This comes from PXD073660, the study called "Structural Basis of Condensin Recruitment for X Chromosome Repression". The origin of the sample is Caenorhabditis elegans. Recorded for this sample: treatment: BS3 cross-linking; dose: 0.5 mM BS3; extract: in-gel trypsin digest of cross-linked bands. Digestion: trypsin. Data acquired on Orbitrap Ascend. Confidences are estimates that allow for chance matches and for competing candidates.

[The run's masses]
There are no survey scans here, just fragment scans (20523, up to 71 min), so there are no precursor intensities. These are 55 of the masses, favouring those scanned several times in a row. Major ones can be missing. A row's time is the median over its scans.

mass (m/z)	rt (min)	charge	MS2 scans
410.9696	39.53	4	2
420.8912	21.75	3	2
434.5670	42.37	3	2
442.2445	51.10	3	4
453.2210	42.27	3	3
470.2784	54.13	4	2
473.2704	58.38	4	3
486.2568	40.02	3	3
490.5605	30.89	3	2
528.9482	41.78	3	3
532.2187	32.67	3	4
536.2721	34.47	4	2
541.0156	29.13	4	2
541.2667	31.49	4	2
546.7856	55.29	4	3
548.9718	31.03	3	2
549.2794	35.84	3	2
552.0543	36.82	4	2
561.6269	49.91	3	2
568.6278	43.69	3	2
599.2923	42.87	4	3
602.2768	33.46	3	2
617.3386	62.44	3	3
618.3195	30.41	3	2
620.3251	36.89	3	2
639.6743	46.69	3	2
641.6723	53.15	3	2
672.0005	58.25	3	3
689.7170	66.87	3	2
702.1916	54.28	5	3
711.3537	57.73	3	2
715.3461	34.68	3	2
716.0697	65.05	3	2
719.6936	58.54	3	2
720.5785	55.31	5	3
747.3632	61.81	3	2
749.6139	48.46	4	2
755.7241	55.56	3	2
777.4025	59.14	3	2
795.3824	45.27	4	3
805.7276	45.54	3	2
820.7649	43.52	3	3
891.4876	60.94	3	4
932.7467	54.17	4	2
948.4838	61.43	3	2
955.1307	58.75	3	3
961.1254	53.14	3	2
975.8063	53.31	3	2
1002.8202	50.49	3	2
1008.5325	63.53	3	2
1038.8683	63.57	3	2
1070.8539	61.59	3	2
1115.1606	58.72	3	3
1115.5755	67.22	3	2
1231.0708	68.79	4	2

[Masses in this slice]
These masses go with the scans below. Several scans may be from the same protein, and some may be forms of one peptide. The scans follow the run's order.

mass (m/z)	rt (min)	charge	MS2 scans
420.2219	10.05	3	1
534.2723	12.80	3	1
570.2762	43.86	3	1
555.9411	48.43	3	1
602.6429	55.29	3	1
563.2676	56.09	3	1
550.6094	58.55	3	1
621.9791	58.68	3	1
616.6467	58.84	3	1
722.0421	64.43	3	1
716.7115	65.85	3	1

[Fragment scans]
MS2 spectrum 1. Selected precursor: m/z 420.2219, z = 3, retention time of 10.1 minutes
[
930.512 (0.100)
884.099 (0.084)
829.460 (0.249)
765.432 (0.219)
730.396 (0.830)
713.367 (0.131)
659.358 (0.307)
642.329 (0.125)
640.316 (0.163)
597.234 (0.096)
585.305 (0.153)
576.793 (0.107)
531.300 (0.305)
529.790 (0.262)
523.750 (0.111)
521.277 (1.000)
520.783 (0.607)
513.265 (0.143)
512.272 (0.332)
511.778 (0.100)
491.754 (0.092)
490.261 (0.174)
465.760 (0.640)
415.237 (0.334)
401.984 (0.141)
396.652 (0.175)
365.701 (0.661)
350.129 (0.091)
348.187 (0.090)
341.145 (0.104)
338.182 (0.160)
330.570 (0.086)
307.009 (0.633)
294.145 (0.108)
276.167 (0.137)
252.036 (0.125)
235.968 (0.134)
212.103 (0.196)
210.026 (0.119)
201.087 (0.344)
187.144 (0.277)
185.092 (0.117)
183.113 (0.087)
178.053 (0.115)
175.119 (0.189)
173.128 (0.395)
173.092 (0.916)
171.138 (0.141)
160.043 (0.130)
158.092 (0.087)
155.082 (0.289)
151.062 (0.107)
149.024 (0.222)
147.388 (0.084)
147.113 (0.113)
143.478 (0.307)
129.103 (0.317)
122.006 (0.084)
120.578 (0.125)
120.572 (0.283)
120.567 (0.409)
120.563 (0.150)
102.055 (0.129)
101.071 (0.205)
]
Fragment ions: 101.071 Q immonium, 102.055 E immonium, 158.092 y1-NH3, 173.092 a2, 175.119 y1, 201.087 b2, 365.701 y6 2+, 415.237 y7 2+, 465.760 y8 2+, 520.783 y9-H2O 2+, 521.277 y9-NH3 2+, 529.790 y9 2+, 531.300 y4, 585.305 y10-H2O 2+, 642.329 y5-NH3, 659.358 y5, 713.367 y6-NH3, 730.396 y6, 829.460 y7, 930.512 y8
Ranking:
1. AEQTVAQNKNR (confidence 0.99)
From: Mitotic chromosome and X-chromosome-associated protein mix-1 (mix-1, Q09591)

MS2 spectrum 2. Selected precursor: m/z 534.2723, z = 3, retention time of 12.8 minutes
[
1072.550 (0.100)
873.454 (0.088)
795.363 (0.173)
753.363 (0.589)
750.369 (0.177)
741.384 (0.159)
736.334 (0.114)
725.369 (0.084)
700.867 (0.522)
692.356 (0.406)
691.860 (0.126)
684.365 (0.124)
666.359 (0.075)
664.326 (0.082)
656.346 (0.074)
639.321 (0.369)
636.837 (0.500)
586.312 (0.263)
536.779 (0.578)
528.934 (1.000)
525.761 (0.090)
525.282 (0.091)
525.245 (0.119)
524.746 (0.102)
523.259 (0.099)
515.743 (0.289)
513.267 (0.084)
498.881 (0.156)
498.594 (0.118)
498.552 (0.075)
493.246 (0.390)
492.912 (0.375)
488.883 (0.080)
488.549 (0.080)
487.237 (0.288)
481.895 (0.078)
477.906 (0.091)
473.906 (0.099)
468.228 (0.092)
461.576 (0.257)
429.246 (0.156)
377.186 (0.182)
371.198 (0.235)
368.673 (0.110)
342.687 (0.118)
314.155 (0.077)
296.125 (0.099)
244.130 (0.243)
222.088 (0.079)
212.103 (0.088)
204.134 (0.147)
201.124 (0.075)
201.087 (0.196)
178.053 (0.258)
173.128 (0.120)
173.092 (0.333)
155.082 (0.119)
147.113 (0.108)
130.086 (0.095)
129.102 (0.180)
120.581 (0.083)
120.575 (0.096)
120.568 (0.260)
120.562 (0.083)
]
Fragment ions: 129.102 y1-H2O, 130.086 y1-NH3, 147.113 y1, 173.092 a2, 201.087 b2, 536.779 y9 2+, 586.312 y10 2+, 636.837 y11 2+, 691.860 y12-H2O 2+, 692.356 y12-NH3 2+, 700.867 y12 2+, 873.454 y7, 1072.550 y9
Ranking:
1. AEQTVAQNK[+27.9949]NRGEK (confidence 0.35)
2. anything else (confidence 0.65)
From: Mitotic chromosome and X-chromosome-associated protein mix-1 (mix-1, Q09591), if the peptide is right

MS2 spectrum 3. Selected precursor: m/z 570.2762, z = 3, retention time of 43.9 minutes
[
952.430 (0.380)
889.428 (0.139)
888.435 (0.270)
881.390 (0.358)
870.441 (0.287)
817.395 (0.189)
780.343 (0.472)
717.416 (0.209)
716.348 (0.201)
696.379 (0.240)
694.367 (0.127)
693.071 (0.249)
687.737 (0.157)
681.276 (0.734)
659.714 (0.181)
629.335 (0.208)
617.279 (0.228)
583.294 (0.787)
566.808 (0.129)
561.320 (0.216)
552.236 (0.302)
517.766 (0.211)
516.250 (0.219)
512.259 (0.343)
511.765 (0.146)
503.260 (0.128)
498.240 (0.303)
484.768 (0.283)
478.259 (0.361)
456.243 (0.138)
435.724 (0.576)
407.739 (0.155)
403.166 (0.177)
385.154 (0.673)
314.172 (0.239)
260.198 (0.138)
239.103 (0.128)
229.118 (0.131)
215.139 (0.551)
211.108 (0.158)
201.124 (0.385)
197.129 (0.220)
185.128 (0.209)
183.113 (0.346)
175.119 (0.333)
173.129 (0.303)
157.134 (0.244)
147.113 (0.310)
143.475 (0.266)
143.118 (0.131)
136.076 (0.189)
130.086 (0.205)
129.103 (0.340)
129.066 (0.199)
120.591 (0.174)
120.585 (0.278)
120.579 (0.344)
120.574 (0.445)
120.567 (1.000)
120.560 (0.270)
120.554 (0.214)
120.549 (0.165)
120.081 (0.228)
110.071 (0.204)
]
Fragment ions: no assignments
Ranking: no confident match

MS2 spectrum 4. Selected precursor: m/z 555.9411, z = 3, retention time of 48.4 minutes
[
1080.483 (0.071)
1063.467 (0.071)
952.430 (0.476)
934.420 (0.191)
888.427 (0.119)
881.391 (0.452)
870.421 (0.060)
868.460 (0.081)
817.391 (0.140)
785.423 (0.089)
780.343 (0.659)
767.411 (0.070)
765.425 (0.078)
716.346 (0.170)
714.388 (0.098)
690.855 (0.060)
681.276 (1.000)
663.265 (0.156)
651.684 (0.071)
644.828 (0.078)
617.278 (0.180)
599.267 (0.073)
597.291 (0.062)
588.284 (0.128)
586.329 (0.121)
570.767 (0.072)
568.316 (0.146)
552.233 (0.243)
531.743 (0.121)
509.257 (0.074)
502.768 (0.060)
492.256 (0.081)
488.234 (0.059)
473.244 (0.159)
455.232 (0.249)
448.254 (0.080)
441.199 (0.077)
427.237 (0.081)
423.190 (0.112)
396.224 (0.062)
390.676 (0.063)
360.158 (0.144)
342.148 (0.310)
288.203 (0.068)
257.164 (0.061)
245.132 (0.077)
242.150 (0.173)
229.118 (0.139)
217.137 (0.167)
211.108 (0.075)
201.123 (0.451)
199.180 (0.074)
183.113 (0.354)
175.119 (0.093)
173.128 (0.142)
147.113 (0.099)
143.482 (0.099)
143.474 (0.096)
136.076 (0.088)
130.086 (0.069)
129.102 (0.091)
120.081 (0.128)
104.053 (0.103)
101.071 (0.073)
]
Fragment ions: 101.071 Q immonium, 104.053 M immonium, 129.102 y1-H2O, 130.086 y1-NH3, 147.113 y1, 201.123 a2, 211.108 b2-H2O, 217.137 int ML-CO, 229.118 b2, 242.150 int LQ, 245.132 int ML, 342.148 b3-H2O, 360.158 b3, 390.676 y6 2+, 423.190 y3, 441.199 y7 2+, 455.232 b4-H2O, 473.244 b4, 488.234 y4-CH4SO, 531.743 y9-H2O 2+, 552.233 y4, 568.316 b5-H2O, 586.329 b5, 588.284 y10-H2O 2+, 597.291 y10 2+, 617.278 y5-CH4SO, 644.828 y11-H2O 2+, 663.265 y5-H2O, 681.276 y5, 714.388 b6, 716.346 y6-CH4SO, 767.411 b7-H2O, 780.343 y6, 785.423 b7, 817.391 y7-CH4SO, 868.460 b8-H2O, 881.391 y7, 888.427 y8-CH4SO, 934.420 y8-H2O, 952.430 y8, 1063.467 y9-NH3, 1080.483 y9
Ranking:
1. EVMLLQATVEEM[+15.9949]EK (confidence 0.99)
From: Mitotic chromosome and X-chromosome-associated protein mix-1 (mix-1, Q09591)

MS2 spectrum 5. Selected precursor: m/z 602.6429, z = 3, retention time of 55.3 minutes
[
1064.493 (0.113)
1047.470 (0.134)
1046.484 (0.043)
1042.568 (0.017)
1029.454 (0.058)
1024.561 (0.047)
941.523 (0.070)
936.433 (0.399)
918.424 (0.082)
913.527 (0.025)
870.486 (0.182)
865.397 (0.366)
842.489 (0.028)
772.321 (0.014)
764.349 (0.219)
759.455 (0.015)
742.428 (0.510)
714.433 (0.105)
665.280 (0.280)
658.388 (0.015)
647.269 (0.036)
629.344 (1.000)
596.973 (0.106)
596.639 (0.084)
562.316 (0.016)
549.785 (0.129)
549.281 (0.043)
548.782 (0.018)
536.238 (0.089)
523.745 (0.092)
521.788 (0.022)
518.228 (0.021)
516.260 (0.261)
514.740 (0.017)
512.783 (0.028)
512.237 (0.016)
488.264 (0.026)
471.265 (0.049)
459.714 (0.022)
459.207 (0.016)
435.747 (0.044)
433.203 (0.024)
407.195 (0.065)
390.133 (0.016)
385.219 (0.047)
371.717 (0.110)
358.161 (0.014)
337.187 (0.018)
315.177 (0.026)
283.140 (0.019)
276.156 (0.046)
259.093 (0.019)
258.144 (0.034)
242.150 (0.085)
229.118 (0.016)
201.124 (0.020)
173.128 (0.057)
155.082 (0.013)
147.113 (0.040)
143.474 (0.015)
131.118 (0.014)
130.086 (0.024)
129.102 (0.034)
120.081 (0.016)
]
Fragment ions: 129.102 y1-H2O, 130.086 y1-NH3, 147.113 y1, 173.128 int TV-CO, 201.124 int TV, 229.118 int EV, 242.150 int LQ, 258.144 y2-H2O, 259.093 int EE, 276.156 y2, 315.177 b5 2+, 358.161 int VEE, 371.717 b6 2+, 385.219 b3, 390.133 int EEM, 407.195 y3, 433.203 y7 2+, 435.747 b7 2+, 459.207 int TVEE, 459.714 y8-H2O 2+, 471.265 b8 2+, 488.264 a4, 512.783 b9-H2O 2+, 516.260 b4, 518.228 y4-H2O, 521.788 b9 2+, 523.745 y9-H2O 2+, 536.238 y4, 562.316 b10-H2O 2+, 596.639 parent-H2O 3+, 596.973 parent-NH3 3+, 629.344 b5, 647.269 y5-H2O, 665.280 y5, 714.433 a6, 742.428 b6, 764.349 y6, 842.489 a7, 865.397 y7, 870.486 b7, 913.527 a8, 918.424 y8-H2O, 936.433 y8, 941.523 b8, 1024.561 b9-H2O, 1042.568 b9, 1046.484 y9-H2O, 1047.470 y9-NH3, 1064.493 y9
Ranking:
1. REVMLLQATVEEMEK (confidence 0.99)
From: Mitotic chromosome and X-chromosome-associated protein mix-1 (mix-1, Q09591)

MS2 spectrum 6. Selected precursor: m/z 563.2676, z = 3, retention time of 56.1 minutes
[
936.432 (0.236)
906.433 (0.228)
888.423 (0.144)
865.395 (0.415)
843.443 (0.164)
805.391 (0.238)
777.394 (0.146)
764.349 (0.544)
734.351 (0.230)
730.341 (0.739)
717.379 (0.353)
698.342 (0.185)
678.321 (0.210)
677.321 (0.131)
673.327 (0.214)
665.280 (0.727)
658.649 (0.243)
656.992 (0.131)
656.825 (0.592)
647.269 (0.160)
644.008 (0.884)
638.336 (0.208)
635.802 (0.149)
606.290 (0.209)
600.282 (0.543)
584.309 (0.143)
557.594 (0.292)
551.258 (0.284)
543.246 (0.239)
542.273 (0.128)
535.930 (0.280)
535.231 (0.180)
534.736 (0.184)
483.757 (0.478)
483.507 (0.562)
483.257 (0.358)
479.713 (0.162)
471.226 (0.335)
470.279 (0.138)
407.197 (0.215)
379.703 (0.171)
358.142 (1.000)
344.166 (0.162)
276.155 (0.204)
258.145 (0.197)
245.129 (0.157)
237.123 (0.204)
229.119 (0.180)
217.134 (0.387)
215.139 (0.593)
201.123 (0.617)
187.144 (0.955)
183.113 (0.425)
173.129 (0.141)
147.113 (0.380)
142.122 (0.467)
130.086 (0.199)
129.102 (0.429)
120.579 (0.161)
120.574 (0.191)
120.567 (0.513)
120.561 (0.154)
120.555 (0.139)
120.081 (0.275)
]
Fragment ions: no assignments
Ranking: no peptide assigned

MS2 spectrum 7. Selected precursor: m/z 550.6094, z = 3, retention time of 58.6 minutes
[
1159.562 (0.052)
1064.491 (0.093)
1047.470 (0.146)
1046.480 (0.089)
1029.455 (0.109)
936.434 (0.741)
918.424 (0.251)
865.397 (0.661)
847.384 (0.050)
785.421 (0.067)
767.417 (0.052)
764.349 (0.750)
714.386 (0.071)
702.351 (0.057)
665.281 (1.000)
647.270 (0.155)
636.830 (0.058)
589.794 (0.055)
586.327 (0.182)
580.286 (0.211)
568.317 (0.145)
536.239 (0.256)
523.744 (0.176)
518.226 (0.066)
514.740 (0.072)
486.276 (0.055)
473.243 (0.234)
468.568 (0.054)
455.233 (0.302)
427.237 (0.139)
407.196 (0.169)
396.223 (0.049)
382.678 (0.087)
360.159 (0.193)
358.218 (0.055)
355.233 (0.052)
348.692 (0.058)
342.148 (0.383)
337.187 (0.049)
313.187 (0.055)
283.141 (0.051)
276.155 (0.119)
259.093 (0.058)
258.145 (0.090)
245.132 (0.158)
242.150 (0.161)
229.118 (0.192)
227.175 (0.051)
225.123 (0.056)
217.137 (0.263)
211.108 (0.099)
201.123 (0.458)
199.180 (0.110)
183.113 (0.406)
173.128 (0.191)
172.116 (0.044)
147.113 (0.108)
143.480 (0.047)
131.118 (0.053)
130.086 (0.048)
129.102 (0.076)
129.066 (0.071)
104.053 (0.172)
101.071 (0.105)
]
Relative to scan 4, the neutral mass is about 16.00 Da lighter. The peaks in common include that scan's b2, b3, b4, b5, b6, b7 and y1. Moved by the same mass, divided by the ion's charge: scan 4's y3 to 407.196, y4 to 536.239, y5 to 665.281, y6 to 764.349, y6 2+ to 382.678.
Fragment ions: 101.071 Q immonium, 104.053 M immonium, 129.102 y1-H2O, 130.086 y1-NH3, 147.113 y1, 199.180 int LL-CO, 201.123 a2, 211.108 b2-H2O, 217.137 int ML-CO, 227.175 int LL, 229.118 b2, 242.150 int LQ, 245.132 int ML, 258.145 y2-H2O, 259.093 int EE, 276.155 y2, 313.187 int LQA, 342.148 b3-H2O, 355.233 int LLQ, 358.218 int MLL, 360.159 b3, 382.678 y6 2+, 407.196 y3, 455.233 b4-H2O, 473.243 b4, 486.276 int MLLQ, 518.226 y4-H2O, 523.744 y9-H2O 2+, 536.239 y4, 568.317 b5-H2O, 580.286 y10-H2O 2+, 586.327 b5, 636.830 y11-H2O 2+, 647.270 y5-H2O, 665.281 y5, 702.351 y12-H2O 2+, 714.386 b6, 764.349 y6, 767.417 b7-H2O, 785.421 b7, 847.384 y7-H2O, 865.397 y7, 918.424 y8-H2O, 936.434 y8, 1046.480 y9-H2O, 1047.470 y9-NH3, 1064.491 y9, 1159.562 y10-H2O
Ranking:
1. EVMLLQATVEEMEK (confidence 0.99)
From: Mitotic chromosome and X-chromosome-associated protein mix-1 (mix-1, Q09591)

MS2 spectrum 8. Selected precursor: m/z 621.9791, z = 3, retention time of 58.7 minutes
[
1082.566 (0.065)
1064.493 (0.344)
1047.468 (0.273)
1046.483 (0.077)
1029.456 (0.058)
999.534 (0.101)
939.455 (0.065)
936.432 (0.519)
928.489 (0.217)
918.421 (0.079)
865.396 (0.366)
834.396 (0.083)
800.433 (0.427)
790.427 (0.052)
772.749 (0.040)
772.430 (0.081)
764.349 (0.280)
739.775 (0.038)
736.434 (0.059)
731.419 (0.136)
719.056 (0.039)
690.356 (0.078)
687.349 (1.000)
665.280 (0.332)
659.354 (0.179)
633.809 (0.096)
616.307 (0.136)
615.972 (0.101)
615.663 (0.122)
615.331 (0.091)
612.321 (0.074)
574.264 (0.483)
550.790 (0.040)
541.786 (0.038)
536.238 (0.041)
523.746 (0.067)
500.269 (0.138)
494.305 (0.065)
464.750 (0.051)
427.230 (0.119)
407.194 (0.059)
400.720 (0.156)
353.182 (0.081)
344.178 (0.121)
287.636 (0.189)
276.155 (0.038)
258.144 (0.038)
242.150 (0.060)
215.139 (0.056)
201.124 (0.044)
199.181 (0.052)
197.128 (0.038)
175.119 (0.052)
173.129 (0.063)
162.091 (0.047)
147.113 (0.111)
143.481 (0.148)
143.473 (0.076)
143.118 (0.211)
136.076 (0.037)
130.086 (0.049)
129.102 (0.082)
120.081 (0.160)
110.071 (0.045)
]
Compared with scan 5, the neutral mass is about 58.01 Da heavier. The peaks in common include scan 5's y2, y3, y4, y5, y6, y7, y8 and y9. Shifted by that mass, divided by the ion's charge: that scan's b4 to 574.264, b5 to 687.349, b5 2+ to 344.178, b6 to 800.433, b6 2+ to 400.720.
Fragment ions: 129.102 y1-H2O, 130.086 y1-NH3, 147.113 y1, 173.129 int TV-CO, 201.124 int TV, 242.150 int LQ, 258.144 y2-H2O, 276.155 y2, 287.636 b4 2+, 344.178 b5 2+, 400.720 b6 2+, 407.194 y3, 427.230 b3, 464.750 b7 2+, 500.269 b8 2+, 523.746 y9-H2O 2+, 536.238 y4, 541.786 b9-H2O 2+, 550.790 b9 2+, 574.264 b4, 615.972 parent-H2O 3+, 616.307 parent-NH3 3+, 659.354 a5, 665.280 y5, 687.349 b5, 736.434 b6-CH4SO, 764.349 y6, 800.433 b6, 865.396 y7, 918.421 y8-H2O, 928.489 b7, 936.432 y8, 999.534 b8, 1046.483 y9-H2O, 1047.468 y9-NH3, 1064.493 y9, 1082.566 b9-H2O
Ranking:
1. [+42.0106]-REVM[+15.9949]LLQATVEEMEK (confidence 0.75)
2. anything else (confidence 0.25)
From: Mitotic chromosome and X-chromosome-associated protein mix-1 (mix-1, Q09591), if the peptide is right

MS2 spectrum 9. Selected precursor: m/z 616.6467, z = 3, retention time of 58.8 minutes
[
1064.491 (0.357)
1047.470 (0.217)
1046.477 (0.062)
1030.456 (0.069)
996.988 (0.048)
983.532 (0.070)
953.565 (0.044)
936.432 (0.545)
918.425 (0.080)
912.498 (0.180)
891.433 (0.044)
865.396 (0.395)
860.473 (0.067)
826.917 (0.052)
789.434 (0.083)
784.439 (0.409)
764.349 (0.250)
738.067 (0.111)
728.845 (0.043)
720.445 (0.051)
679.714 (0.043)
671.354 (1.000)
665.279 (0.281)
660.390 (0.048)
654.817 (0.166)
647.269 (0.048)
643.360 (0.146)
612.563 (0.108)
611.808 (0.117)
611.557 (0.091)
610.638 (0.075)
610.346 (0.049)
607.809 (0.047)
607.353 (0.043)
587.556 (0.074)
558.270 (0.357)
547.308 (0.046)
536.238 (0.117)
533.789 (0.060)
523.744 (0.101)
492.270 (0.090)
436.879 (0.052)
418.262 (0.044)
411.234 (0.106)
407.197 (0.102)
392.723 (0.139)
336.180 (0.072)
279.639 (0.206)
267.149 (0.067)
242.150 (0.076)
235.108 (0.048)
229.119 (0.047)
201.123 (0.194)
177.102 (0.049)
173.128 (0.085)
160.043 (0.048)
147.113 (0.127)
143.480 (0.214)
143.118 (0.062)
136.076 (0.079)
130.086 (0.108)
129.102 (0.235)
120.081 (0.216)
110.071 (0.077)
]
Compared with scan 5, this peptide measures about 42.01 Da heavier. The peaks in common include scan 5's y1, y3, y4, y5, y6, y7, y8 and y9. Shifted by that mass, divided by the ion's charge: that scan's b4 to 558.270, b5 to 671.354, b5 2+ to 336.180, b6 to 784.439, b6 2+ to 392.723.
Fragment ions: 129.102 y1-H2O, 130.086 y1-NH3, 147.113 y1, 173.128 int TV-CO, 201.123 int TV, 229.119 int EV, 242.150 int LQ, 279.639 b4 2+, 336.180 b5 2+, 392.723 b6 2+, 407.197 y3, 411.234 b3, 492.270 b8 2+, 523.744 y9-H2O 2+, 533.789 b9-H2O 2+, 536.238 y4, 558.270 b4, 607.353 b5-CH4SO, 610.638 parent-H2O 3+, 643.360 a5, 647.269 y5-H2O, 665.279 y5, 671.354 b5, 720.445 b6-CH4SO, 764.349 y6, 784.439 b6, 865.396 y7, 912.498 b7, 918.425 y8-H2O, 936.432 y8, 983.532 b8, 1046.477 y9-H2O, 1047.470 y9-NH3, 1064.491 y9
Ranking:
1. [+26.0157]-REVM[+15.9949]LLQATVEEMEK (confidence 0.80)
2. anything else (confidence 0.20)
From: Mitotic chromosome and X-chromosome-associated protein mix-1 (mix-1, Q09591), if the peptide is right

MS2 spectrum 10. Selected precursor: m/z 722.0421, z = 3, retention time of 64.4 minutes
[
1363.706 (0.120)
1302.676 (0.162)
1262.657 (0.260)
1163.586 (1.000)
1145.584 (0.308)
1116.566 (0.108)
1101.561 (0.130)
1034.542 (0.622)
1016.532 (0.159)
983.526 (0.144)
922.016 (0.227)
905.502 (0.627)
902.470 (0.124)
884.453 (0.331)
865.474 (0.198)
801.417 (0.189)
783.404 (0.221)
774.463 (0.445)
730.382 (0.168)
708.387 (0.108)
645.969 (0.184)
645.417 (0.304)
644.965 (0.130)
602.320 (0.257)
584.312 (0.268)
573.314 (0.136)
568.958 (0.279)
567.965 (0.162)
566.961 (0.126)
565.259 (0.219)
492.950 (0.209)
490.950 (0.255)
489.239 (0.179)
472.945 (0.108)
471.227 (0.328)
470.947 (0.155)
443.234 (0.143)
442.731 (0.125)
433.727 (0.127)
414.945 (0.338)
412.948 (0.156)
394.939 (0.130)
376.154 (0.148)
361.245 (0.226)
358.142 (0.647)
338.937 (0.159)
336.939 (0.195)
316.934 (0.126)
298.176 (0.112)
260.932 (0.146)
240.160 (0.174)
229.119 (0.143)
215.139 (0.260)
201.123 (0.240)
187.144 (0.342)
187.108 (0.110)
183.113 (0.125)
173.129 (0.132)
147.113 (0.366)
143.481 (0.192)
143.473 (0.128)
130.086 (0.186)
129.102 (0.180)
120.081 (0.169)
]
Fragment ions: 129.102 y1-H2O, 130.086 y1-NH3, 147.113 y1, 201.123 a2, 229.119 b2, 358.142 b3-H2O, 376.154 b3, 471.227 b4-H2O, 489.239 b4, 584.312 b5-H2O, 602.320 b5, 645.417 y5, 730.382 b6, 774.463 y6, 783.404 b7-H2O, 801.417 b7, 884.453 b8-H2O, 902.470 b8, 905.502 y7, 983.526 b9-H2O, 1016.532 y8-H2O, 1034.542 y8, 1145.584 y9-H2O, 1163.586 y9, 1262.657 y10, 1363.706 y11
Ranking:
1. EVM[+15.9949]LLQATVEEMEKT[+27.9949]IKK (confidence 0.40)
2. EVM[+15.9949]LLQATVEEMEKTIK[+27.9949]K (confidence 0.25)
3. EVM[+15.9949]LLQATVEEMEK[+27.9949]TIKK (confidence 0.25)
4. anything else (confidence 0.10)
The doubt is over which residue is modified.
From: Mitotic chromosome and X-chromosome-associated protein mix-1 (mix-1, Q09591)

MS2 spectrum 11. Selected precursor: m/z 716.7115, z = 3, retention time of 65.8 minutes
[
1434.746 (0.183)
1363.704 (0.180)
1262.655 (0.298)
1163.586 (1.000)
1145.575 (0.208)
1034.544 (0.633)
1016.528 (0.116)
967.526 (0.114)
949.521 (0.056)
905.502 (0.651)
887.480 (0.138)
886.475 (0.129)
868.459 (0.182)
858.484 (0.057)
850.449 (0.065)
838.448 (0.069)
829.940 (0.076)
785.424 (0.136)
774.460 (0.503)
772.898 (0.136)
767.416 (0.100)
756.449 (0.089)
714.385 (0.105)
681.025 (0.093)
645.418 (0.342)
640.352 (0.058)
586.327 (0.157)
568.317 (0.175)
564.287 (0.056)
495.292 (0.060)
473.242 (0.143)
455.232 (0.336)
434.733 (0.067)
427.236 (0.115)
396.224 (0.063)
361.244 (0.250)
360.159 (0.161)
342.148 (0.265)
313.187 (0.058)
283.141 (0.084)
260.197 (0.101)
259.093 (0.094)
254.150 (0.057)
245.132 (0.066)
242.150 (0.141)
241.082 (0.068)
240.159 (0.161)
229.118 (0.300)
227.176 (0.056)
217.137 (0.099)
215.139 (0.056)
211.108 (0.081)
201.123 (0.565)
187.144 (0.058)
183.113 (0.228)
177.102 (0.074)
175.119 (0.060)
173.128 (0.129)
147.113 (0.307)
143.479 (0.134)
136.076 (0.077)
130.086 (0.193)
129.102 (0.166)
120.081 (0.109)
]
Fragment ions: 129.102 y1-H2O, 130.086 y1-NH3, 147.113 y1, 201.123 a2, 211.108 b2-H2O, 217.137 int ML-CO, 227.176 int LL, 229.118 b2, 241.082 int EE-H2O, 242.150 int LQ, 245.132 int ML, 259.093 int EE, 313.187 int LQA, 342.148 b3-H2O, 360.159 b3, 455.232 b4-H2O, 473.242 b4, 568.317 b5-H2O, 586.327 b5, 645.418 y5, 714.385 b6, 756.449 y6-H2O, 767.416 b7-H2O, 772.898 y13-H2O 2+, 774.460 y6, 785.424 b7, 829.940 y14-NH3 2+, 838.448 y14 2+, 868.459 b8-H2O, 886.475 b8, 887.480 b8 M+1, 905.502 y7, 967.526 b9-H2O, 1016.528 y8-H2O, 1034.544 y8, 1145.575 y9-H2O, 1163.586 y9, 1262.655 y10, 1363.704 y11, 1434.746 y12
Ranking:
1. EVMLLQATVEEMEKT[+27.9949]IKK (confidence 0.35)
2. EVMLLQATVEEMEKTIK[+27.9949]K (confidence 0.30)
3. EVMLLQATVEEMEK[+27.9949]TIKK (confidence 0.25)
The doubt is over which residue is modified.
From: Mitotic chromosome and X-chromosome-associated protein mix-1 (mix-1, Q09591)

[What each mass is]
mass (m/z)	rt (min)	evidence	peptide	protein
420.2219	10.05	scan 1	AEQTVAQNKNR	mix-1
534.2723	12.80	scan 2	AEQTVAQNK[+27.9949]NRGEK (only a guess)	mix-1, if the peptide is right
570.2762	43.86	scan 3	no label	-
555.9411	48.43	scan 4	EVMLLQATVEEM[+15.9949]EK	mix-1
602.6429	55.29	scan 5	REVMLLQATVEEMEK	mix-1
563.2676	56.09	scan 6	no label	-
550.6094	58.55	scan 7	EVMLLQATVEEMEK	mix-1
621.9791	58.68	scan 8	[+42.0106]-REVM[+15.9949]LLQATVEEMEK (uncertain)	mix-1, if the peptide is right
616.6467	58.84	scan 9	[+26.0157]-REVM[+15.9949]LLQATVEEMEK (uncertain)	mix-1, if the peptide is right
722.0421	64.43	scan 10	EVM[+15.9949]LLQATVEEMEKT[+27.9949]IKK (site uncertain)	mix-1
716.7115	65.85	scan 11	EVMLLQATVEEMEKT[+27.9949]IKK (site uncertain)	mix-1

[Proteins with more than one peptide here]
- Scans 1, 4, 5, 7, 10 and 11: 4 peptides of Mitotic chromosome and X-chromosome-associated protein mix-1 (mix-1, Q09591). These scans cover residues 816-826 and 832-850 of its 1244 residues. Scans 2, 8 and 9 may belong here too.